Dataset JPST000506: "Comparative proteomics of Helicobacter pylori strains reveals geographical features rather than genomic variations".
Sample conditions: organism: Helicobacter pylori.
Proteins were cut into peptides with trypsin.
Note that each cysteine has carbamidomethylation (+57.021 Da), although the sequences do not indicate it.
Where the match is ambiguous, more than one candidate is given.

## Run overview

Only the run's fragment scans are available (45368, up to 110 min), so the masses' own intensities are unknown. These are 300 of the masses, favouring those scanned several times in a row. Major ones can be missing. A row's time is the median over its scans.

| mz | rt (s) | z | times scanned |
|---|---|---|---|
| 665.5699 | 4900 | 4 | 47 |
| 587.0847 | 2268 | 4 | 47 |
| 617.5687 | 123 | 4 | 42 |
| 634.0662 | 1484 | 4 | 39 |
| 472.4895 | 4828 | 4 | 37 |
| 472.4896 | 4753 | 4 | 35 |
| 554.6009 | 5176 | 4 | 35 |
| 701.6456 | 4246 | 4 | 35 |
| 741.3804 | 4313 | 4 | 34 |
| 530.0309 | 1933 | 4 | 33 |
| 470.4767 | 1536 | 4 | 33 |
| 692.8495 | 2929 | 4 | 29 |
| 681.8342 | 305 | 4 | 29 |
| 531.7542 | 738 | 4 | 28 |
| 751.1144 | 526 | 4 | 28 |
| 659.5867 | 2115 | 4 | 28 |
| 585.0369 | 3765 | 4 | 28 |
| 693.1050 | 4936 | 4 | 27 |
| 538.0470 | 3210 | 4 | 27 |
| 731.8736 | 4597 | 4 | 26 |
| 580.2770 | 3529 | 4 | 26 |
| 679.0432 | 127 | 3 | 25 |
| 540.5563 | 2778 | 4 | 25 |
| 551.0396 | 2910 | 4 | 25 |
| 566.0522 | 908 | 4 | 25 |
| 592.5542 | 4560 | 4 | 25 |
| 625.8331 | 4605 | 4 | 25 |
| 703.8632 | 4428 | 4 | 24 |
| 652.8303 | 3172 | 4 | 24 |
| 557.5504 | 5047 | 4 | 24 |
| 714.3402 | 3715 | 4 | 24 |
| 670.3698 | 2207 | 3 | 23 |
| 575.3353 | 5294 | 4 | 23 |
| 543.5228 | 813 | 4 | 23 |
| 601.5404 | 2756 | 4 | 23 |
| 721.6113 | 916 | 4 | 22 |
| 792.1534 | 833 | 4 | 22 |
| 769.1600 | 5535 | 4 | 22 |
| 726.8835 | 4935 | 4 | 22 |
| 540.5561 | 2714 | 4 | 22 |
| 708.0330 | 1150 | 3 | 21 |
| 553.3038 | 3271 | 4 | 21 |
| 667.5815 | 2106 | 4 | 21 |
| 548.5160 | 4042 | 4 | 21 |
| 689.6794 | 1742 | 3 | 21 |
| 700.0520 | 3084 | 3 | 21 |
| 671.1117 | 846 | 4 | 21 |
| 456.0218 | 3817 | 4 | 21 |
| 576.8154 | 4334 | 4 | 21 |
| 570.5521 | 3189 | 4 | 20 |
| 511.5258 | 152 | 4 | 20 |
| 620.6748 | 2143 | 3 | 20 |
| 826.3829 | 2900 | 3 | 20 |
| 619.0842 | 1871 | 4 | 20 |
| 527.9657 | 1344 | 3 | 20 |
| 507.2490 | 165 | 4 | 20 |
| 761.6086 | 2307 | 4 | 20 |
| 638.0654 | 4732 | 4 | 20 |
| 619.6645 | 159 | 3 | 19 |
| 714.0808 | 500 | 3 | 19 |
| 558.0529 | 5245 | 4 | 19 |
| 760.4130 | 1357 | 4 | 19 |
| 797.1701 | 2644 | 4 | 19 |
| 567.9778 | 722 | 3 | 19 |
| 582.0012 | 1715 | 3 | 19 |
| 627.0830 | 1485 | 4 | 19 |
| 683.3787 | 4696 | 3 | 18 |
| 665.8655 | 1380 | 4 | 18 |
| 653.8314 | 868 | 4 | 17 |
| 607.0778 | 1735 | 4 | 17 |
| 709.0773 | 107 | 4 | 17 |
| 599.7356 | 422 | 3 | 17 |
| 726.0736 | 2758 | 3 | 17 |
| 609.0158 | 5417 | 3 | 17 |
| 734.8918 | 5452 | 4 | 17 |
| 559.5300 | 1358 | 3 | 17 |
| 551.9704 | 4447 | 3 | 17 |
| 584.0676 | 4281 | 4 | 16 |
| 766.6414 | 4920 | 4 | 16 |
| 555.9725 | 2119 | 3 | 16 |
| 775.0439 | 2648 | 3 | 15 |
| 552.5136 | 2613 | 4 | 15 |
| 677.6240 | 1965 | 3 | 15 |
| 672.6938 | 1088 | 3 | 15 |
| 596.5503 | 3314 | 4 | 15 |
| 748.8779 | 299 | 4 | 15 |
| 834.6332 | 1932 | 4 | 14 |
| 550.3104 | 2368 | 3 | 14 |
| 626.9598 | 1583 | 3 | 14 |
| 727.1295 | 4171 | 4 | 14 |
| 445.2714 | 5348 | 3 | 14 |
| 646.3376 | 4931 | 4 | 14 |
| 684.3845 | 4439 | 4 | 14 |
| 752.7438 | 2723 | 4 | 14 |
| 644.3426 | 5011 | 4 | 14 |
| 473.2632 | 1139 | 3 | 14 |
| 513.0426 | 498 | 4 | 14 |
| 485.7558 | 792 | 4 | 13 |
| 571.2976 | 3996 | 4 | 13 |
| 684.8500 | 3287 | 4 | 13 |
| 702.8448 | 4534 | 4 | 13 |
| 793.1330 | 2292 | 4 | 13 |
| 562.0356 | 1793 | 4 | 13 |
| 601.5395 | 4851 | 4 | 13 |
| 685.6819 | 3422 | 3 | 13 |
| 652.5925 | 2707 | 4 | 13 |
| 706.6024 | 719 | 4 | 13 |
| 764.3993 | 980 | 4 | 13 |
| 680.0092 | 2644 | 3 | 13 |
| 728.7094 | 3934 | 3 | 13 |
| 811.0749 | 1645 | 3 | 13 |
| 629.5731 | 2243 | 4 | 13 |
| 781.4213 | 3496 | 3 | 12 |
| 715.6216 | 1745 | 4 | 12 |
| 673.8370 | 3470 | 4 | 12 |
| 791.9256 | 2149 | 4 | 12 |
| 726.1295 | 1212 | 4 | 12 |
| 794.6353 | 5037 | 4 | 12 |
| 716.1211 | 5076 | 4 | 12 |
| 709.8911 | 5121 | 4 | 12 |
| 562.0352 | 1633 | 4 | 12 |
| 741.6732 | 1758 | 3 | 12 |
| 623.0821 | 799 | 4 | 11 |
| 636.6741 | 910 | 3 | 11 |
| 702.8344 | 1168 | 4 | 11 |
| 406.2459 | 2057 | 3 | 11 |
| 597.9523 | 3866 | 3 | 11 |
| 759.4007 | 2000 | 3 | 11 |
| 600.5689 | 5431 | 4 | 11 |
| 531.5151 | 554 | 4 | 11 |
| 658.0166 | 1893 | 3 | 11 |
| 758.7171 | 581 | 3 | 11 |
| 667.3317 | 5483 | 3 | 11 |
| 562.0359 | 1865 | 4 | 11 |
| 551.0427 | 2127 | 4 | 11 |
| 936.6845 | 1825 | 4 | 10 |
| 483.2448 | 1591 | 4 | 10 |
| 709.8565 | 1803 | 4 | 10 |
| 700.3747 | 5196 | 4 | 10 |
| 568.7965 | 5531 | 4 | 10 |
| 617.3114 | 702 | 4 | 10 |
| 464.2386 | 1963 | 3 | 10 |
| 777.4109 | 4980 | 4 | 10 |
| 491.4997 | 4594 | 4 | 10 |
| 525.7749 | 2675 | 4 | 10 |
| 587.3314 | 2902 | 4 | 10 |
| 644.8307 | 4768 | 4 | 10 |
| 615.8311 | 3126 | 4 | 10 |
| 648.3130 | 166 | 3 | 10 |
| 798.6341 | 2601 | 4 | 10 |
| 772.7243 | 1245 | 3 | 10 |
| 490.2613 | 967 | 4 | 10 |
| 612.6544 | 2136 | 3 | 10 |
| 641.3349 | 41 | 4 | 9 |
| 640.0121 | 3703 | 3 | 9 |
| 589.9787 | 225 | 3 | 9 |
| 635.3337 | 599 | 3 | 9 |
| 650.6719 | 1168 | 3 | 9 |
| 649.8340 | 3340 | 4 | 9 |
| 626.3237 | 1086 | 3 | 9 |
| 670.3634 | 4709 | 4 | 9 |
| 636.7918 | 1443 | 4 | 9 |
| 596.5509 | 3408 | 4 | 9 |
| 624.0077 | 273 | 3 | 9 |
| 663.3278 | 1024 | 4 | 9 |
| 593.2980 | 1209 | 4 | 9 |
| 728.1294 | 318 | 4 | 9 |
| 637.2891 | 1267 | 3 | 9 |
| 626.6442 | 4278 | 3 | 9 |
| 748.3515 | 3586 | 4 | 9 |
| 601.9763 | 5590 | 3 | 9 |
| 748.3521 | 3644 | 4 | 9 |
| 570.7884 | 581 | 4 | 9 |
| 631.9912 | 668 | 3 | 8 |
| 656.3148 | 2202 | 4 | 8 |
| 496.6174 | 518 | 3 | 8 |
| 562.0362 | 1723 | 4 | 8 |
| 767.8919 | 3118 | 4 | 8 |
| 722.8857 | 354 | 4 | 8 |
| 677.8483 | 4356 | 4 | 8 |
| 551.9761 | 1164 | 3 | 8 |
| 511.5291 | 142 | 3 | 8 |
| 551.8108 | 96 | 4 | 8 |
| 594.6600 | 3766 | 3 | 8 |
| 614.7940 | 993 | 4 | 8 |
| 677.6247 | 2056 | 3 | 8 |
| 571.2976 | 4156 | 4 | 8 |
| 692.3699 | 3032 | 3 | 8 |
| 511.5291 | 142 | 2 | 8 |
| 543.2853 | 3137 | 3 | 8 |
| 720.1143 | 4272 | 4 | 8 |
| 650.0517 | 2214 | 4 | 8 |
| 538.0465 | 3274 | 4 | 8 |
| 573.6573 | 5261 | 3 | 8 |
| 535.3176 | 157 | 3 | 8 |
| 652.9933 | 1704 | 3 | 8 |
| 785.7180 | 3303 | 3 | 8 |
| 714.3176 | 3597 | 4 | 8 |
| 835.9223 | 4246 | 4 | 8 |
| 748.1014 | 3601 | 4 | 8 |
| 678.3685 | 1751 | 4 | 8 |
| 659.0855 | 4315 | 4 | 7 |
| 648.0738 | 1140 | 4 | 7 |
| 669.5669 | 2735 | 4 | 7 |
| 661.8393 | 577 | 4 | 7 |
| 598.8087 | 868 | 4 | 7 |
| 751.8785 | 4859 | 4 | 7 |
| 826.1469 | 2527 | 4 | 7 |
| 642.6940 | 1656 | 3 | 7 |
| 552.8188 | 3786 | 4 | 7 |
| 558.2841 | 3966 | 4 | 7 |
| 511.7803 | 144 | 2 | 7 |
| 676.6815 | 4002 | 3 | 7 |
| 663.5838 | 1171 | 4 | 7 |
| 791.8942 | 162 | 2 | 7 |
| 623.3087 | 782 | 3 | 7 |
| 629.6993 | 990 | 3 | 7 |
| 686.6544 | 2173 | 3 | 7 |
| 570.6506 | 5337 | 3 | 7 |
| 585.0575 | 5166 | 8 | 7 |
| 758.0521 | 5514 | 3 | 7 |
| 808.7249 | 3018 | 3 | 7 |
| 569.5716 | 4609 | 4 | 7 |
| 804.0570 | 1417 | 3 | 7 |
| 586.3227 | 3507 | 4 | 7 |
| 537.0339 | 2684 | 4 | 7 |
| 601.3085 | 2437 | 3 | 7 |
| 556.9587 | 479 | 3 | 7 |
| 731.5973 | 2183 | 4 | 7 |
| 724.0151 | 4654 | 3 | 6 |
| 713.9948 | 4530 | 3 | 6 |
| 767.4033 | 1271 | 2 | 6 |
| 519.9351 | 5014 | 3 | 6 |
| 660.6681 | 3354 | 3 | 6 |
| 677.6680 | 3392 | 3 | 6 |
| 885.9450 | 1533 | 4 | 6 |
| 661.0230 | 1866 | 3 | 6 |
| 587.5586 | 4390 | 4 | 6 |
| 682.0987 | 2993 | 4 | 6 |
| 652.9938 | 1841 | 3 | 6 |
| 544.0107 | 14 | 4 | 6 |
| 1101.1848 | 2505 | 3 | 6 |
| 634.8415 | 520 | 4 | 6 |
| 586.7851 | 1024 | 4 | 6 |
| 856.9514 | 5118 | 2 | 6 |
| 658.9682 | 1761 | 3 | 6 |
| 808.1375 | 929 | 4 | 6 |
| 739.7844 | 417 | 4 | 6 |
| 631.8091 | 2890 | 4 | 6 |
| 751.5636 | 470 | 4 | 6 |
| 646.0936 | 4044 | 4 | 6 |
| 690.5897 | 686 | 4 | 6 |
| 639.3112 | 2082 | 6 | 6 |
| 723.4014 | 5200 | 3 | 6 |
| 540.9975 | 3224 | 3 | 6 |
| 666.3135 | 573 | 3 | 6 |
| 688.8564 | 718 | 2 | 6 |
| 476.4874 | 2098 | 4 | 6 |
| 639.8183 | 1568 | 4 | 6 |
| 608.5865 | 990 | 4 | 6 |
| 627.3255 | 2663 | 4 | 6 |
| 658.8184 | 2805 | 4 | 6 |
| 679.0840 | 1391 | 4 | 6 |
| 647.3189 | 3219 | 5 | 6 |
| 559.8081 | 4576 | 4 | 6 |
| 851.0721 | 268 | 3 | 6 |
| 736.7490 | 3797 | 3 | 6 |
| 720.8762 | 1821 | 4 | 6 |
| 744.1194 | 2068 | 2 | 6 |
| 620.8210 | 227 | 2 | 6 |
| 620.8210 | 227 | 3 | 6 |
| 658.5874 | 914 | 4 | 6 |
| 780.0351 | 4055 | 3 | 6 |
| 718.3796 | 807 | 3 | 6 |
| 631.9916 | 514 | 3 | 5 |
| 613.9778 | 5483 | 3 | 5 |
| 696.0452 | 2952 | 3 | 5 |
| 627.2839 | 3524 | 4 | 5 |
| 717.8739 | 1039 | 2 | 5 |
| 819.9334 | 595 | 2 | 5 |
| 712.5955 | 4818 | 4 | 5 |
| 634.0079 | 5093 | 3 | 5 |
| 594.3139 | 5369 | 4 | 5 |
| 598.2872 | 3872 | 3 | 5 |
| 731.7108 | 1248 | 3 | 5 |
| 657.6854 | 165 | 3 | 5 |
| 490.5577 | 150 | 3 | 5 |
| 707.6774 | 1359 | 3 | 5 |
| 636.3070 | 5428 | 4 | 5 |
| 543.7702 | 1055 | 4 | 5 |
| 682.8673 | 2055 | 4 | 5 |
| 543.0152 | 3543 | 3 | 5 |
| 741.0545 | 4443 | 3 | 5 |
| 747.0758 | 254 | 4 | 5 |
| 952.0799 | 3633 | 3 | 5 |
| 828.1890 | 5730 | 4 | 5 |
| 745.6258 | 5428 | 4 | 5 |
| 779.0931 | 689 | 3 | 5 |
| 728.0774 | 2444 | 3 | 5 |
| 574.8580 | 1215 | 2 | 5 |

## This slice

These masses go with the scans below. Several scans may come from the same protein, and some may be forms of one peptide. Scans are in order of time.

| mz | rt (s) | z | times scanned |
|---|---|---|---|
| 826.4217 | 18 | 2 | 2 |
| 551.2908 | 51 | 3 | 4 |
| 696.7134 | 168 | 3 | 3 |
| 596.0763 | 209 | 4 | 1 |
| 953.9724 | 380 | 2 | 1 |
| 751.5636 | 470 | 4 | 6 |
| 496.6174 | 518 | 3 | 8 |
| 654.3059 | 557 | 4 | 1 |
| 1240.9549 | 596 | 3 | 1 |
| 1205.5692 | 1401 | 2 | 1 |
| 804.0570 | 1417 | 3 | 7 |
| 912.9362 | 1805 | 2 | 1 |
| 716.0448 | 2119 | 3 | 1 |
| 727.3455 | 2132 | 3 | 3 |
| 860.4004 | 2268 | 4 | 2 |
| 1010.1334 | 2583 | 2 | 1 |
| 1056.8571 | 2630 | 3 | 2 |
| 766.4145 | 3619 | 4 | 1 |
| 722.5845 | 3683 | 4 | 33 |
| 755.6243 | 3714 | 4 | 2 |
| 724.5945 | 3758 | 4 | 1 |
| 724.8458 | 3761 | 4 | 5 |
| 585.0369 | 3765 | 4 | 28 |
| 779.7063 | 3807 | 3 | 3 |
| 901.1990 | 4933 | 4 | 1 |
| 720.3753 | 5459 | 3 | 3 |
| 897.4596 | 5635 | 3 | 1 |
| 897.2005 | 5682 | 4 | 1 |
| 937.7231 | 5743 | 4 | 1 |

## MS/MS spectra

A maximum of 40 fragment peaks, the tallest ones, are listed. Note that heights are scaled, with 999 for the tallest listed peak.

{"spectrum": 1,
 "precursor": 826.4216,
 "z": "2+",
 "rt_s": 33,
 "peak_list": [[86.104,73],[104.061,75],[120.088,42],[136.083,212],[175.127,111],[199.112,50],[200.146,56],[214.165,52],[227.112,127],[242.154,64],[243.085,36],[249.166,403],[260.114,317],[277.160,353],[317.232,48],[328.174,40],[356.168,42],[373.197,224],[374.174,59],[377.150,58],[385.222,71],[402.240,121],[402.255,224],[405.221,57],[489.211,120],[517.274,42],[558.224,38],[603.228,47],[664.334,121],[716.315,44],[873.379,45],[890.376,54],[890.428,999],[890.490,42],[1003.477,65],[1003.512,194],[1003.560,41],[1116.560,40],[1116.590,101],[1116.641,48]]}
Shortlist: {"YLMQLIPEFDNIR": "99%"}
Source protein: 2,3,4,5-tetrahydropyridine-2,6-dicarboxylate N-succinyltransferase (dapD, O25343)
Annotation:
385.222	y3-NH3
402.240	y3
517.274	y4
603.228	int. PEFDN
664.334	y5
716.315	int. PEFDNI
890.428	y7
1003.512	y8
1116.590	y9

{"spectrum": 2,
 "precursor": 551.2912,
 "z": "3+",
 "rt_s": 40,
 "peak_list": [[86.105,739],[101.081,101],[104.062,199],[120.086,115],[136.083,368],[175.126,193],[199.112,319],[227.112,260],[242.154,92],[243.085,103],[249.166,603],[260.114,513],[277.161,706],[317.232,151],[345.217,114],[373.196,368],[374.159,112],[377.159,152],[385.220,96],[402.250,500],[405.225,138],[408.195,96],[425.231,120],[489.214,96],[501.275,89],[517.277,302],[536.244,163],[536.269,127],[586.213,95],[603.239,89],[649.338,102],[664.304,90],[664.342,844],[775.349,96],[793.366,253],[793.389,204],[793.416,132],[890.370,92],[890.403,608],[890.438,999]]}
Same neutral mass as scan 1, in a different charge state and at about the same time. The peaks in common include that scan's y3, y4, y5 and y7.
Shortlist: {"YLMQLIPEFDNIR": "99%"}
Source protein: 2,3,4,5-tetrahydropyridine-2,6-dicarboxylate N-succinyltransferase (dapD, O25343)
Annotation:
242.154	int. QL
249.166	a2
277.161	b2
373.196	int. LMQ
385.220	y3-NH3
402.250	y3
408.195	b3
517.277	y4
536.244	b4
603.239	int. PEFDN
649.338	b5
664.342	y5
793.389	y6
890.438	y7

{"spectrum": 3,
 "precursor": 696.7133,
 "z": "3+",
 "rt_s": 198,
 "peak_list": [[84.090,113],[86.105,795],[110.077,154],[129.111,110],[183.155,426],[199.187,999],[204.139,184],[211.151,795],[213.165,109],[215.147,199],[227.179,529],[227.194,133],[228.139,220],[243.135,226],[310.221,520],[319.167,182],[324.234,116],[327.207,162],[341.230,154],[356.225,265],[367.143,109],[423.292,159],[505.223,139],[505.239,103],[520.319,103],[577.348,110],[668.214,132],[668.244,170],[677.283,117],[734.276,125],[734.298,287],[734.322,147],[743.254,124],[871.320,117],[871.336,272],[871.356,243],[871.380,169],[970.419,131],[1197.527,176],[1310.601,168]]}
Shortlist: {"IIELPLVINLVHGGDGEDGK": "99%"}
Source protein: D-alanine--D-alanine ligase (ddl, A0ABD7CEV4)
Annotation:
199.187	a2
204.139	y2
227.179	b2
319.167	y3
324.234	int. LPL
327.207	int. VIN
356.225	b3
367.143	int. HGGD
423.292	int. LPLV
505.223	y5
677.283	y7
734.298	y8
871.356	y9
970.419	y10
1197.527	y12
1310.601	y13

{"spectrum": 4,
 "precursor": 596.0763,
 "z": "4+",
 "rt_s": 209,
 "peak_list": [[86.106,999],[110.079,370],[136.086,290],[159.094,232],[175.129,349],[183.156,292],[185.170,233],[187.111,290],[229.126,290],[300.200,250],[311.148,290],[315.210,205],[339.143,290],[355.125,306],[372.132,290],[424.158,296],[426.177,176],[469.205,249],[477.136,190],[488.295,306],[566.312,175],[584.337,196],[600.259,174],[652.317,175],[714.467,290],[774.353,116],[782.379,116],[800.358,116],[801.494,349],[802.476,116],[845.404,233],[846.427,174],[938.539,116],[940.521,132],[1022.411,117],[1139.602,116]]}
Shortlist: {"QTCMPLSVLLVSGGHSLILEAR": "60%"}
Source protein: tRNA N6-adenosine threonylcarbamoyltransferase (tsaD, P55996), if the peptide is right
Annotation:
229.126	y2-NH3
300.200	int. LSV
339.143	int. SGGH
372.132	b3-H2O
488.295	y4
584.337	y5-NH3
600.259	b5-H2O
714.467	y6
782.379	b15-NH3++
800.358	b7-H2O
801.494	y7
938.539	y8
1139.602	y11

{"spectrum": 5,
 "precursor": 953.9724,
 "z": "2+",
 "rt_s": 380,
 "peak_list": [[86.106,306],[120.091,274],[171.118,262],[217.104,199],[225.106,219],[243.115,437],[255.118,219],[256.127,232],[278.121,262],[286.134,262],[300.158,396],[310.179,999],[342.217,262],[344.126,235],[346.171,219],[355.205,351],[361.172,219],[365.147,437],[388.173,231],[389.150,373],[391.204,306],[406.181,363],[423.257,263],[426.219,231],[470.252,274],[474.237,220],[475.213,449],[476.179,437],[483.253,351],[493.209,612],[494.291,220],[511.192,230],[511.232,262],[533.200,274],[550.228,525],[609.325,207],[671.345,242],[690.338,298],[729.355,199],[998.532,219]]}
Shortlist: {"[Gln->pyro-Glu]-QNSPTGVQNYLLDAIYK": "90%"}
Source protein: TonB-dependent receptor family protein (F7218_04630, A0A7K1P0Z6)
Annotation:
256.127	int. PTG
286.134	int. SPT
300.158	int. LDA
310.179	y2
423.257	y3
483.253	int. PTGVQ
493.209	b5-H2O
494.291	y4
511.232	b5
550.228	b6-H2O
609.325	y5
690.338	y12-NH3++
998.532	y8

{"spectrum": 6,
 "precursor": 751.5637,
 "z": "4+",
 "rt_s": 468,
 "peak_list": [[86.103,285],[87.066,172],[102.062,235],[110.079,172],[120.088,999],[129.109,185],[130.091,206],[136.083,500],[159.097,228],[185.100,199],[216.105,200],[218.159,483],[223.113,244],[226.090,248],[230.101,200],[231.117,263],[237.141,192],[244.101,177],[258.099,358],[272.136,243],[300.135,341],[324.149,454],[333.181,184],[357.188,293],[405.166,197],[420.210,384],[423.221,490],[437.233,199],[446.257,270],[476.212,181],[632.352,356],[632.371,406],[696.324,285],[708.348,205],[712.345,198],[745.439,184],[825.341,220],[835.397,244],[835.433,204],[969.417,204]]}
Shortlist: {"NPNCGLYSYSDTNSPCWQFFDQFR": "60%"}
Source protein: TonB-dependent receptor family protein (F7218_04630, A0A7K1P0Z6), if the peptide is right
Annotation:
712.345	y5
Likely co-fragmented peptide: GGNAIWHVPCFAAFPSATENELSVLDAK [z=4] - b4 300.135, y3 333.181, y4 446.257, y6 632.352, y7 745.439, b8 835.433

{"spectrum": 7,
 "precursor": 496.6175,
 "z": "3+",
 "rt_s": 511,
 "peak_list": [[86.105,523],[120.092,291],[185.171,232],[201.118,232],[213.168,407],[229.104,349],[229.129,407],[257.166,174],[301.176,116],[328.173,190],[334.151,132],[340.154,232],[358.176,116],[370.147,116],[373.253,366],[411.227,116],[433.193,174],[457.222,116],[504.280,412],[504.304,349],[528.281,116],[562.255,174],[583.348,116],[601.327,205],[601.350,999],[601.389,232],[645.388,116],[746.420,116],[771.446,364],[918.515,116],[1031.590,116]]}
Shortlist: {"VLEDIFGLPMVVR": "99%"}
Source protein: 3-deoxy-manno-octulosonate cytidylyltransferase (kdsB, O25016)
Annotation:
185.171	a2
213.168	b2
257.166	y2-NH3
301.176	y5++
373.253	y3
457.222	b4
504.304	y4
601.350	y5
771.446	y7
918.515	y8
1031.590	y9

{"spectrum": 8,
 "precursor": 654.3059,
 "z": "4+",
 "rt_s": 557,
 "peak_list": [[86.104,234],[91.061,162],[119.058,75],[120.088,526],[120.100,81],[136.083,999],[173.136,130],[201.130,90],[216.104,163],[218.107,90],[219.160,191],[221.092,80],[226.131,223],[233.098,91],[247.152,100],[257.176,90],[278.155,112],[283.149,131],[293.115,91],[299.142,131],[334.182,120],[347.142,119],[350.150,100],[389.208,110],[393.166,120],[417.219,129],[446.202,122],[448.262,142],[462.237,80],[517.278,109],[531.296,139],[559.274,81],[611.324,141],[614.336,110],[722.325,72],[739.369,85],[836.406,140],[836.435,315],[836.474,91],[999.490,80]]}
Shortlist: {"FVTNMFYEGYSIYYPQYGLMK": "90%"}
Source protein: TonB-dependent receptor (DD776_08165, A0A496J8U4)
Annotation:
278.155	y2
448.262	y4
462.237	b4
611.324	y5
722.325	b6-H2O
739.369	y6
836.435	y7
999.490	y8

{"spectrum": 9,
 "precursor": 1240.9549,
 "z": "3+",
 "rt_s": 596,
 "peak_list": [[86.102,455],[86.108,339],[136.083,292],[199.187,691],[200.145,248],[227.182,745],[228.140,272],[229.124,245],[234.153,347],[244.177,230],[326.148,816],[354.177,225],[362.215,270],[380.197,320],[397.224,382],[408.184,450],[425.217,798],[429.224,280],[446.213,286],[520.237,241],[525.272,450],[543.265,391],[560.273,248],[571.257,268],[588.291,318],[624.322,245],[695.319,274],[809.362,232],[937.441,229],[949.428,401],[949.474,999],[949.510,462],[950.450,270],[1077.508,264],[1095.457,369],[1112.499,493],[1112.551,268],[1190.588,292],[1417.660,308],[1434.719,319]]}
Shortlist: {"LILPSMIEHDQGTIINLGSIAGTYAYPGGNVYGASK": "60%"}
Source protein: NAD(P)-dependent oxidoreductase (B0X56_06745, A0ABD6QW26), if the peptide is right
Annotation:
199.187	a2
227.182	b2
234.153	y2
326.148	int. PGGN
362.215	y4
380.197	int. IEH
425.217	int. PGGNV
429.224	int. LPSM
525.272	y5
588.291	int. PGGNVY
624.322	y6
695.319	int. PSMIEH
949.474	y10
1112.551	y11
1417.660	b13-H2O

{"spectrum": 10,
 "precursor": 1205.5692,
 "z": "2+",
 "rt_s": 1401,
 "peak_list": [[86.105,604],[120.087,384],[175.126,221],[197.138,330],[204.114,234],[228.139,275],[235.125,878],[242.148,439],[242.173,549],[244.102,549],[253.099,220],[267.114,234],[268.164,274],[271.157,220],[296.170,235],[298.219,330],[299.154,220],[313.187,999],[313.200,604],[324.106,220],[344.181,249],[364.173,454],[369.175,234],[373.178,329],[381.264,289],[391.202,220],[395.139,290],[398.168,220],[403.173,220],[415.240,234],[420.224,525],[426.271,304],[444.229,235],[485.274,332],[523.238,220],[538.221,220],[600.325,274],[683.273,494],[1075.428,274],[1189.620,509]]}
Shortlist: {"IQAILMAFPHEFGDWAYCIK": "60%"}
Source protein: Agmatine/peptidylarginine deiminase (HG562_00245, A0AAE7P5M7), if the peptide is right
Annotation:
242.148	b2
296.170	b3-NH3
313.187	b3
420.224	y3
426.271	b4

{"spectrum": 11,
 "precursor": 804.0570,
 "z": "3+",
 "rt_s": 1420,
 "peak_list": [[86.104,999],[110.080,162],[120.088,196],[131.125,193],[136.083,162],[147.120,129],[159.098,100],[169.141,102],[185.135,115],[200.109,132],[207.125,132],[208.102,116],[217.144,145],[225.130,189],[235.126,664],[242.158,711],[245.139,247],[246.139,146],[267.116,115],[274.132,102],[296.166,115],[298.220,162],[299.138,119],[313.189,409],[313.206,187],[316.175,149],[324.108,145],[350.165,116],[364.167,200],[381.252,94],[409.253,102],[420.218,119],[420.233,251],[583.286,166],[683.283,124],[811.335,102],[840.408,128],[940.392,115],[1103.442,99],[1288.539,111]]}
Shortlist: {"IQAILMAFPHEFGDWAYCIK": "90%"}
Source protein: Agmatine/peptidylarginine deiminase (HG562_00245, A0AAE7P5M7)
Annotation:
225.130	b2-NH3
242.158	b2
296.166	b3-NH3
313.189	b3
316.175	int. LMA
364.167	int. PHE
409.253	b4-NH3
420.233	y3
583.286	y4
683.283	int. PHEFGD
840.408	y6
1288.539	y10

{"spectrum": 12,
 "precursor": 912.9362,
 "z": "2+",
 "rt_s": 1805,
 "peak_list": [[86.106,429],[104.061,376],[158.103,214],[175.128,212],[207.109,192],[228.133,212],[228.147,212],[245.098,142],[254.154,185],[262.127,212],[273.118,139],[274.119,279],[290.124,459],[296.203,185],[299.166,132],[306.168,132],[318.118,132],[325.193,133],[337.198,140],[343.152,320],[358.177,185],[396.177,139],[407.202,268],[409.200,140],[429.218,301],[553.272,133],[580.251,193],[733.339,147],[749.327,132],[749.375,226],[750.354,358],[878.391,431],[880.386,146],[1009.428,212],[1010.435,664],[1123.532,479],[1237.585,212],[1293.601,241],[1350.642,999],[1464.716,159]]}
Shortlist: {"SAMALGGLLM[Oxidation]DGIGDTMR": "90%"}
Source protein: a variant or close relative of 4-hydroxy-3-methylbut-2-en-1-yl diphosphate synthase (flavodoxin) (ispG, Q9ZLL0)
Annotation:
262.127	a3
290.124	b3
306.168	y2
343.152	b4-H2O
407.202	y3
749.375	y7
1237.585	y11
1464.716	y14

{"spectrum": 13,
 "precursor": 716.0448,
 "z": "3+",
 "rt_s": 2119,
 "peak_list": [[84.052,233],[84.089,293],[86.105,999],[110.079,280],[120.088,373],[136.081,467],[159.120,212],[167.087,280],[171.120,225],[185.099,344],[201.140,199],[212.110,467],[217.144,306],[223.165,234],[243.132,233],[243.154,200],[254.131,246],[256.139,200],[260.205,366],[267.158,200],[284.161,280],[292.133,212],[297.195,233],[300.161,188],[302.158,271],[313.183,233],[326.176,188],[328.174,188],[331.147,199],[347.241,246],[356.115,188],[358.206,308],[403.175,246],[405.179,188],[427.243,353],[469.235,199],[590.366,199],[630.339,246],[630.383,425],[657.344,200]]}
Shortlist: {"LGLEIMLCAPSSMLPSVSLK": "90%"}
Source protein: Aspartate carbamoyltransferase (pyrB, A0ABD7CBD4)
Annotation:
171.120	b2
260.205	y2
267.158	y5++
347.241	y3
630.383	y6
657.344	b6

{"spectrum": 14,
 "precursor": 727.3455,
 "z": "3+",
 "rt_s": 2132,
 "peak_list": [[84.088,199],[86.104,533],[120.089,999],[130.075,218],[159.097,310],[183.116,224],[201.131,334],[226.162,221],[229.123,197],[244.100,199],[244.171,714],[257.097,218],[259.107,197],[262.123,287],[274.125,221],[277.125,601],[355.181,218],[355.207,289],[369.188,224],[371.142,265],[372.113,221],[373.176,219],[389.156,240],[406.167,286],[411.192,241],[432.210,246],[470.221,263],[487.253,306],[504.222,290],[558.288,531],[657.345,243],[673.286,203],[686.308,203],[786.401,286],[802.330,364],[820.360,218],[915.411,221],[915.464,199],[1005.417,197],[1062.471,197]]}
Shortlist: {"WSDLGNFNALFEEVANEPK": "99%"}
Source protein: a variant or close relative of mannose-1-phosphate guanylyltransferase (HGK51_00215, A0ABD7CB59)
Annotation:
159.097	a1
229.123	int. DL
244.171	y2
262.123	int. NF
274.125	b2
355.207	y3-H2O
371.142	b3-H2O
373.176	int. SDLG
389.156	b3
406.167	int. FEE
470.221	y4-NH3
487.253	y4
558.288	y5
657.345	y6
673.286	b6
786.401	y7
802.330	b7-H2O
820.360	b7
915.464	y8
1005.417	b9
1062.471	y9

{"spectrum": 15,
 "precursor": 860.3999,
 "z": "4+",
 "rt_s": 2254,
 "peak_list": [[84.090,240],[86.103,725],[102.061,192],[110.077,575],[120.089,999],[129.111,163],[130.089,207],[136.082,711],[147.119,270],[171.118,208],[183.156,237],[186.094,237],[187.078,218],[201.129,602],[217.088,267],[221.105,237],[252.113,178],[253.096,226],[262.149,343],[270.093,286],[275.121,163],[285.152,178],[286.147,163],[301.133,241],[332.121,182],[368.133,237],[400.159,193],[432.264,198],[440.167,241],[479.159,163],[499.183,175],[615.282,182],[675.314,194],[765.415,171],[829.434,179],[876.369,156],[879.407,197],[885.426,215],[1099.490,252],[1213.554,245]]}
Shortlist: {"VTHPISEDYGNVFEYGM[Oxidation]IYQNLSVFSGLDK": "60%"}
Source protein: TonB-dependent receptor (DD776_08165, A0A496J8U4), if the peptide is right
Annotation:
130.089	y1-NH3
201.129	b2
262.149	y2
765.415	y7
876.369	b15++
879.407	b8
1099.490	b10
1213.554	b11

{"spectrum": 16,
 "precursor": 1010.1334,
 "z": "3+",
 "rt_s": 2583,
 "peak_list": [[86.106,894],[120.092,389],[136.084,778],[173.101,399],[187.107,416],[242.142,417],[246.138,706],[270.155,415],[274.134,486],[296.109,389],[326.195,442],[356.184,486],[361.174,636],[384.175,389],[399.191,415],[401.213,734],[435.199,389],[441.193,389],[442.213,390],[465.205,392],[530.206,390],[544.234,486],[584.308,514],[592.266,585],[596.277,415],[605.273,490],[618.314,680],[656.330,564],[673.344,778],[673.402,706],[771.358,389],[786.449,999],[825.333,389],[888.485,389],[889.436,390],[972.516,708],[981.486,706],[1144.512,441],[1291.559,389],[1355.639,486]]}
Shortlist: {"LCLEEVCLNHELLNFYAYELSGGER": "60%"}
Source protein: ABC transporter ATP-binding protein (F7218_00745, A0A7K1NYK4), if the peptide is right
Annotation:
361.174	y3
618.314	y6
981.486	y9
1144.512	y10
1291.559	y11

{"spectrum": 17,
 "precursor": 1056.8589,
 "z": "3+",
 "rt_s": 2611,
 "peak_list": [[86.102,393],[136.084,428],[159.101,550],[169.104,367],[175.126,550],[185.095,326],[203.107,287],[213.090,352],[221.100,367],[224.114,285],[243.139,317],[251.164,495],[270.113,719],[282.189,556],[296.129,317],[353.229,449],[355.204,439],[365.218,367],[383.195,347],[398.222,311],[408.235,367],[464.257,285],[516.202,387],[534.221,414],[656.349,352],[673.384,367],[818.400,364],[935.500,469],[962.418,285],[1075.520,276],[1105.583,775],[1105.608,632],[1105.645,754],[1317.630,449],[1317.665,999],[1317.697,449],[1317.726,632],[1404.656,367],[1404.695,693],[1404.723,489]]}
Shortlist: {"YGTTEIEPALATSWDISLDGLVYTFHLR": "90%"}
Source protein: a variant or close relative of ABC transporter substrate-binding protein (HGK51_01530, A0ABD7CB08)
Annotation:
175.126	y1
221.100	b2
398.222	int. FHL
408.235	y3-NH3
534.221	b5-H2O
656.349	y5-NH3
673.384	y5
818.400	y6-H2O
935.500	y7
962.418	b9
1075.520	b10
1105.608	y9

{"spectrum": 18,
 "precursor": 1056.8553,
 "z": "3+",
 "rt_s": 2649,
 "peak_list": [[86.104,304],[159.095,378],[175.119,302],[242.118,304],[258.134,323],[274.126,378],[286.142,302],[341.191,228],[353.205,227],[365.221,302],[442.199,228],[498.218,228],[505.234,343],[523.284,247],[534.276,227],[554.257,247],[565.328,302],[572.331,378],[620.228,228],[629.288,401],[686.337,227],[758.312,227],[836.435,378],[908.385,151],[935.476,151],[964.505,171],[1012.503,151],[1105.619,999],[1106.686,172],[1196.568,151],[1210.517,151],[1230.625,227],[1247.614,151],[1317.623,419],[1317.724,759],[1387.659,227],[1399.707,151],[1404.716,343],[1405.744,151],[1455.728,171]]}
Shortlist: {"YGTTEIEPALATSWDISLDGLVYTFHLR": "60%"}
Source protein: a variant or close relative of ABC transporter substrate-binding protein (HGK51_01530, A0ABD7CB08), if the peptide is right
Annotation:
175.119	y1
286.142	int. LDG
572.331	y4
836.435	y6
1105.619	y9
1247.614	b12

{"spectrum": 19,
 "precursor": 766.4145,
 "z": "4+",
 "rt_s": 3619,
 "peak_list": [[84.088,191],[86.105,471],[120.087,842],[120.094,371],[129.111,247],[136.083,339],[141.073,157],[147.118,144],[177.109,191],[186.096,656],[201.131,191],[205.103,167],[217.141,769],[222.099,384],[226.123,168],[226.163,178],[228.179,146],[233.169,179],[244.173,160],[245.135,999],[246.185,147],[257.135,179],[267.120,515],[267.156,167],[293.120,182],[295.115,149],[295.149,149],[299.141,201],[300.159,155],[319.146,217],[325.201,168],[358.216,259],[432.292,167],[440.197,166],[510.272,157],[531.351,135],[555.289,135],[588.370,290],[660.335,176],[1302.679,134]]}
Shortlist: {"ANALDLIGFNFPFIVKPSN[Deamidated]AGSSLGVSVVK": "40%", "ANALDLIGFN[Deamidated]FPFIVKPSNAGSSLGVSVVK": "10%", "ANALDLIGFNFPFIVKPSNAGSSLGVSVVK at M+1": "10%"}
Either deamidation, or the instrument picked a heavier isotope.
Source protein: a variant or close relative of D-alanine--D-alanine ligase (ddl, A0ABD7CEV4), if the peptide is right
Annotation for the first candidate:
147.118	y1
186.096	b2
246.185	y2
257.135	b3
432.292	y4
531.351	y5
588.370	y6
1302.679	y14

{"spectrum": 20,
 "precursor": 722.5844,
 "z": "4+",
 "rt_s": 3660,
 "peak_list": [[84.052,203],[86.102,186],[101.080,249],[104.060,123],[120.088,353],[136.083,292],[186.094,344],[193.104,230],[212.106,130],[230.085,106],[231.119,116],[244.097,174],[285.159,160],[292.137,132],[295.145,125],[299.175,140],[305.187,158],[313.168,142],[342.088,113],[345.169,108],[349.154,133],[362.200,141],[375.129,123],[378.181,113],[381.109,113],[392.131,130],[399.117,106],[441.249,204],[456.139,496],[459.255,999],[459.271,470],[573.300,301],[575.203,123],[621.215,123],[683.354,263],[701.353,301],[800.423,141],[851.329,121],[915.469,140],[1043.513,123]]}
Shortlist: no confident match

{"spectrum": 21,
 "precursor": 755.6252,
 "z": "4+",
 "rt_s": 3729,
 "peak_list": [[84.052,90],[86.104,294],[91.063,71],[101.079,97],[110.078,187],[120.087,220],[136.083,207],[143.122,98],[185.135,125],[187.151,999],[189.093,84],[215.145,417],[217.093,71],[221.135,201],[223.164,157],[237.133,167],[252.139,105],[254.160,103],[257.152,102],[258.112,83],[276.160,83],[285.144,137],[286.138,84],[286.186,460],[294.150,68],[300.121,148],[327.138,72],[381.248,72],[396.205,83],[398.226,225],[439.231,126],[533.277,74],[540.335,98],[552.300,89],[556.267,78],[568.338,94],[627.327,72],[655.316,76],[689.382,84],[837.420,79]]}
Shortlist: {"TLYAFSLIDTQYCSKGGNYRYELEK": "50%"}
Source protein: a variant or close relative of Uncharacterized protein (BB406_06015, A0A1V3AR19), if the peptide is right
Annotation:
187.151	a2
215.145	b2
276.160	y2
837.420	y6

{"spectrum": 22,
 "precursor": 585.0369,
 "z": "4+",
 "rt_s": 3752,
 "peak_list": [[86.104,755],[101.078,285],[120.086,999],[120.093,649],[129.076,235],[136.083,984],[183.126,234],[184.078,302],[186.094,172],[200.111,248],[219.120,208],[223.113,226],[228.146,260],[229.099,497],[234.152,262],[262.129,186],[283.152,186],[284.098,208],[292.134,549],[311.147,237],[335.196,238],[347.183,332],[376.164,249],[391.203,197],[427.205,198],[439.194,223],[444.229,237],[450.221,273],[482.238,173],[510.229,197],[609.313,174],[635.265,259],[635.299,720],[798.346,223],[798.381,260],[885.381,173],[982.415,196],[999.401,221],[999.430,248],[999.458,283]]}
Shortlist: {"GAAFYQVINNFINSYGQDTSK": "99%"}
Source protein: TonB-dependent receptor (DD776_08165, A0A496J8U4)
Annotation:
200.111	b3
234.152	y2
335.196	y3
347.183	b4
376.164	int. NNF
391.203	int. YQV
439.194	int. FYQ
450.221	y4
482.238	a5
510.229	b5
635.299	y6
798.346	y7
885.381	y8
982.415	y9-NH3
999.430	y9

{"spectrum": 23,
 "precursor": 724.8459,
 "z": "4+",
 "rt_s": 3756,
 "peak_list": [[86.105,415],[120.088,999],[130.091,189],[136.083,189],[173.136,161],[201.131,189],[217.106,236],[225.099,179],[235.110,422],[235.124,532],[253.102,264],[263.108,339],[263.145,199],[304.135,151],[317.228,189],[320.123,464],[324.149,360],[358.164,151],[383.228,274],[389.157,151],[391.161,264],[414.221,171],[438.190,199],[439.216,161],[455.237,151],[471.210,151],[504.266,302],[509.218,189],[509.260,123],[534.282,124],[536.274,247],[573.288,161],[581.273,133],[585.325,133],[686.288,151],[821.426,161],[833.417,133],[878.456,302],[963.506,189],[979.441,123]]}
Shortlist: {"DFGAISIENHGVLECLDFGFNGWGLK at M+1": "75%", "DFGAISIEN[Deamidated]HGVLECLDFGFNGWGLK": "15%"}
Either deamidation, or the instrument picked a heavier isotope.
Source protein: Agmatine/peptidylarginine deiminase (HG562_00245, A0AAE7P5M7)
Annotation for the first candidate:
130.091	y1-NH3
235.110	a2
263.108	b2
317.228	y3
320.123	b3
389.157	int. CLD
391.161	b4
414.221	int. GWGL
573.288	b6-H2O
821.426	y7
833.417	b8
878.456	y8

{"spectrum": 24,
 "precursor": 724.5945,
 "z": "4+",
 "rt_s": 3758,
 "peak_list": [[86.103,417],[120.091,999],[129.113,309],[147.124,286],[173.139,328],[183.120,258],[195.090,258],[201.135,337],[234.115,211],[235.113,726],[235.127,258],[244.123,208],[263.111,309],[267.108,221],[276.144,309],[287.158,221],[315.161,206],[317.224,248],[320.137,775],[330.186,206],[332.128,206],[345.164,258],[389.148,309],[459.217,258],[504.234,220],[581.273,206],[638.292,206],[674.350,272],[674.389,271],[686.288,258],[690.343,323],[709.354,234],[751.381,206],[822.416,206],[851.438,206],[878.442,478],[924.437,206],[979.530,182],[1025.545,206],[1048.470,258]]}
Shortlist: {"DFGAISIENHGVLECLDFGFNGWGLK": "60%"}
Source protein: Agmatine/peptidylarginine deiminase (HG562_00245, A0AAE7P5M7), if the peptide is right
Annotation:
235.113	a2
263.111	b2
317.224	y3
389.148	int. CLD
504.234	b5
674.350	y6
878.442	y8
1025.545	y9

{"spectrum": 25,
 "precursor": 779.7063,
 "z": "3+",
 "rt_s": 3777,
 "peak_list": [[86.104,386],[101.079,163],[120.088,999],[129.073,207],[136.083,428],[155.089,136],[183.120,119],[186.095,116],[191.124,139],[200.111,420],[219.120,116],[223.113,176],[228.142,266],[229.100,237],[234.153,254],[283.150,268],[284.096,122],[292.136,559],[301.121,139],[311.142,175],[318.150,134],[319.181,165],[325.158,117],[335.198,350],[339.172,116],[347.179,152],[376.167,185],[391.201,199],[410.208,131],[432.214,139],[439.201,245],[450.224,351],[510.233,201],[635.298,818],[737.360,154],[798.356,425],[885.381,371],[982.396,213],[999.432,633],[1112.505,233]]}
Same neutral mass as scan 22, at another charge and at about the same time. Shared peaks include scan 22's b5, y2, y3, y4, y6, y7, y8 and y9.
Shortlist: {"GAAFYQVINNFINSYGQDTSK": "99%"}
Source protein: TonB-dependent receptor (DD776_08165, A0A496J8U4)
Annotation:
200.111	b3
234.153	y2
311.142	int. FY
318.150	y6++
319.181	a4
335.198	y3
347.179	b4
376.167	int. NNF
391.201	int. YQV
432.214	y4-H2O
439.201	int. FYQ
450.224	y4
510.233	b5
635.298	y6
737.360	b7
798.356	y7
885.381	y8
982.396	y9-NH3
999.432	y9
1112.505	y10

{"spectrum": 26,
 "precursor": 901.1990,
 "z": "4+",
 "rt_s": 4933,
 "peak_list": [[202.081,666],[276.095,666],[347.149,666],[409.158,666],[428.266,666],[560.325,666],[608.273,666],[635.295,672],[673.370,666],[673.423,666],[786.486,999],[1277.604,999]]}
Shortlist: {"NMPQNSHAIGNIIGGFM[Oxidation]QANYNILSNLIVGAGTR": "55%", "NM[Oxidation]PQNSHAIGNIIGGFMQANYNILSNLIVGAGTR": "5%"}
The peaks do not settle the modification site.
Source protein: a variant or close relative of TonB-dependent receptor (DD776_08165, A0A496J8U4), if the peptide is right
Annotation for the first candidate:
409.158	int. GGFM[Oxidation]
560.325	y6
635.295	int. PQNSHA
673.423	y7
786.486	y8
1277.604	b12

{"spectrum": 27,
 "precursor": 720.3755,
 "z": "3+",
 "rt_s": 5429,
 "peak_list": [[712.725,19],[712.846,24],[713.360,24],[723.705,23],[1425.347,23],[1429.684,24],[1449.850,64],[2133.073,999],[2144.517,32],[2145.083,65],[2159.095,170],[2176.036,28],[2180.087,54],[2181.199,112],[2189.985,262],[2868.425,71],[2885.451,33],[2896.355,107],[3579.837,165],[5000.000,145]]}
Shortlist: unassigned

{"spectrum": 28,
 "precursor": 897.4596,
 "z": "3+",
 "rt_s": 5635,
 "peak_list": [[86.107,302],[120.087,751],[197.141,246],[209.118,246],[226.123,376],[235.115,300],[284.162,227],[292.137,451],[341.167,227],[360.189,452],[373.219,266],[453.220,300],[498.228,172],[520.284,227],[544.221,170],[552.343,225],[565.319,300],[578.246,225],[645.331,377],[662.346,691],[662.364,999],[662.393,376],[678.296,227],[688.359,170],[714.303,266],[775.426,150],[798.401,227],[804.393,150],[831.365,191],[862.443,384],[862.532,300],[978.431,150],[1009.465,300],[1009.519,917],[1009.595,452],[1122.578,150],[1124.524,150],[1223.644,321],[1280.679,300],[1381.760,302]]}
Shortlist: {"ATQSTINDFFALTGTIFSIPVYQR": "90%"}
Source protein: DUF262 domain-containing protein (HG562_03755, A0AAE7PFP3)
Annotation:
360.189	int. PVY
645.331	y5-NH3
662.364	y5
775.426	y6
831.365	b8
862.443	y7
978.431	b9
1009.519	y8
1122.578	y9
1223.644	y10
1280.679	y11
1381.760	y12

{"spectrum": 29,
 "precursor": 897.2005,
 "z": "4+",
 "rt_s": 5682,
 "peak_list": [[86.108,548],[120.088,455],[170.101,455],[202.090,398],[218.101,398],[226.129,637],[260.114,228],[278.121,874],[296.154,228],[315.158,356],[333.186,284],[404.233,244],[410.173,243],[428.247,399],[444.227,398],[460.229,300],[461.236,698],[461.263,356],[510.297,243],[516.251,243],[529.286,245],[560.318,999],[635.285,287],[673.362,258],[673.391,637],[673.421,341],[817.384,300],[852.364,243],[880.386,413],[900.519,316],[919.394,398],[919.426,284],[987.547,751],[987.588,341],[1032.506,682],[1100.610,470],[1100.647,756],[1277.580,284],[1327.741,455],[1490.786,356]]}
Shortlist: {"NMPQNSHAIGNIIGGFMQANYNILSNLIVGAGTR": "90%"}
Source protein: a variant or close relative of TonB-dependent receptor (DD776_08165, A0A496J8U4)
Annotation:
218.101	a2
315.158	a3
333.186	y3
404.233	y4
410.173	int. NSHA
428.247	int. NILS
444.227	y5-NH3
461.236	y5
560.318	y6
635.285	int. PQNSHA
673.391	y7
817.384	b16-H2O++
852.364	a8
880.386	b8
900.519	y9
987.547	y10
1032.506	b10-H2O
1100.647	y11
1277.580	b12
1327.741	y13
1490.786	y14

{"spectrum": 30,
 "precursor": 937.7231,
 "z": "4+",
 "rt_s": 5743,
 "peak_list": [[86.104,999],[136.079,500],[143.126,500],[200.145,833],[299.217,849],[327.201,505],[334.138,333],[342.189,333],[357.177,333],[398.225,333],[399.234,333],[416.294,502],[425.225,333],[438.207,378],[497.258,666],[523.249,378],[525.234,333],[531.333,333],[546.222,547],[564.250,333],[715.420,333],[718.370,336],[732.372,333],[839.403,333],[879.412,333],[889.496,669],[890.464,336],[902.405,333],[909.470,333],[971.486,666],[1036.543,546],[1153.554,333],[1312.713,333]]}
Shortlist: {"VGGIVANMNDLSTYMVENLLMGLYLFSSALDLGVK": "60%"}
Source protein: GDP-L-fucose synthase (fcl, A0A1A9H713), if the peptide is right
Annotation:
136.079	immonium Y
327.201	b4
357.177	int. ENL
416.294	y4
531.333	y5
715.420	y7
839.403	b9-NH3
889.496	y9
971.486	b10
1036.543	y10
1153.554	b12-H2O
1312.713	y12

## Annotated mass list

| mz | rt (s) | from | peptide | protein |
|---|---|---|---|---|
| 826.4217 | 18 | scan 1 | YLMQLIPEFDNIR | dapD |
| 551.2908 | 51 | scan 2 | YLMQLIPEFDNIR | dapD |
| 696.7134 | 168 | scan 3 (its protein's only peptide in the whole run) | IIELPLVINLVHGGDGEDGK | ddl (rests on one peptide) |
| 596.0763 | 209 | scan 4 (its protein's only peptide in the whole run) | QTCMPLSVLLVSGGHSLILEAR (uncertain) | tsaD, if the peptide is right (rests on one peptide) |
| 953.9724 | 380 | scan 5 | [Gln->pyro-Glu]-QNSPTGVQNYLLDAIYK | TonB-dependent receptor family protein (A0A7K1P0Z6) |
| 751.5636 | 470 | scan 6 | NPNCGLYSYSDTNSPCWQFFDQFR (uncertain) | TonB-dependent receptor family protein (A0A7K1P0Z6), if the peptide is right |
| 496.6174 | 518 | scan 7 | VLEDIFGLPMVVR | kdsB |
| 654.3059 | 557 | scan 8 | FVTNMFYEGYSIYYPQYGLMK | TonB-dependent receptor (A0A496J8U4) |
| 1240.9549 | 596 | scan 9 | LILPSMIEHDQGTIINLGSIAGTYAYPGGNVYGASK (uncertain) | NAD(P)-dependent oxidoreductase (A0ABD6QW26), if the peptide is right |
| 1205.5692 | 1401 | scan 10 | IQAILMAFPHEFGDWAYCIK (uncertain) | Agmatine/peptidylarginine deiminase (A0AAE7P5M7), if the peptide is right |
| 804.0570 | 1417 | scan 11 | IQAILMAFPHEFGDWAYCIK | Agmatine/peptidylarginine deiminase (A0AAE7P5M7) |
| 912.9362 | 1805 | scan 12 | SAMALGGLLM[Oxidation]DGIGDTMR | a variant or close relative of ispG |
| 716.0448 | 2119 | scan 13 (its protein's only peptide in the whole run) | LGLEIMLCAPSSMLPSVSLK | pyrB (rests on one peptide) |
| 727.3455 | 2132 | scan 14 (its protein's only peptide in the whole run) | WSDLGNFNALFEEVANEPK | a variant or close relative of mannose-1-phosphate guanylyltransferase (A0ABD7CB59) (rests on one peptide) |
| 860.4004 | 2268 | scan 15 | VTHPISEDYGNVFEYGM[Oxidation]IYQNLSVFSGLDK (uncertain) | TonB-dependent receptor (A0A496J8U4), if the peptide is right |
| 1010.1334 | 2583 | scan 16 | LCLEEVCLNHELLNFYAYELSGGER (uncertain) | ABC transporter ATP-binding protein (A0A7K1NYK4), if the peptide is right |
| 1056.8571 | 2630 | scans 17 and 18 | YGTTEIEPALATSWDISLDGLVYTFHLR | a variant or close relative of ABC transporter substrate-binding protein (A0ABD7CB08) |
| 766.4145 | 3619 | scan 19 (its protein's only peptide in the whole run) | ANALDLIGFNFPFIVKPSN[Deamidated]AGSSLGVSVVK (only a guess) | a variant or close relative of ddl, if the peptide is right (rests on one peptide) |
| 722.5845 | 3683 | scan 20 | unknown | - |
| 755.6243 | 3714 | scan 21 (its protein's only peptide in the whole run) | TLYAFSLIDTQYCSKGGNYRYELEK (only a guess) | a variant or close relative of Uncharacterized protein (A0A1V3AR19), if the peptide is right (rests on one peptide) |
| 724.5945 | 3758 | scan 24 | DFGAISIENHGVLECLDFGFNGWGLK (uncertain) | Agmatine/peptidylarginine deiminase (A0AAE7P5M7), if the peptide is right |
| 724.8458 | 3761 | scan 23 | DFGAISIENHGVLECLDFGFNGWGLK at M+1 (uncertain) | Agmatine/peptidylarginine deiminase (A0AAE7P5M7) |
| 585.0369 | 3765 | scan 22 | GAAFYQVINNFINSYGQDTSK | TonB-dependent receptor (A0A496J8U4) |
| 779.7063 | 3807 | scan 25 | GAAFYQVINNFINSYGQDTSK | TonB-dependent receptor (A0A496J8U4) |
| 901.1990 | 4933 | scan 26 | NMPQNSHAIGNIIGGFM[Oxidation]QANYNILSNLIVGAGTR (uncertain) | a variant or close relative of TonB-dependent receptor (A0A496J8U4), if the peptide is right |
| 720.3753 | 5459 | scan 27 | unknown | - |
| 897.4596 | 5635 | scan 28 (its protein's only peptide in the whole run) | ATQSTINDFFALTGTIFSIPVYQR | DUF262 domain-containing protein (A0AAE7PFP3) (rests on one peptide) |
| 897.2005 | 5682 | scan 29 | NMPQNSHAIGNIIGGFMQANYNILSNLIVGAGTR | a variant or close relative of TonB-dependent receptor (A0A496J8U4) |
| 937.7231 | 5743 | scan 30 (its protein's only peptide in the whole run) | VGGIVANMNDLSTYMVENLLMGLYLFSSALDLGVK (uncertain) | fcl, if the peptide is right (rests on one peptide) |

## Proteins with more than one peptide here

- Scans 8, 22, 25 and 29: 3 peptides of TonB-dependent receptor (DD776_08165, A0A496J8U4) or of its close relatives. Scans 15 and 26 may belong here too.
- Scans 11 and 23: 2 peptides of Agmatine/peptidylarginine deiminase (HG562_00245, A0AAE7P5M7). These scans cover residues 11-30 and 84-109 of its 330 residues. Scans 10 and 24 may belong here too.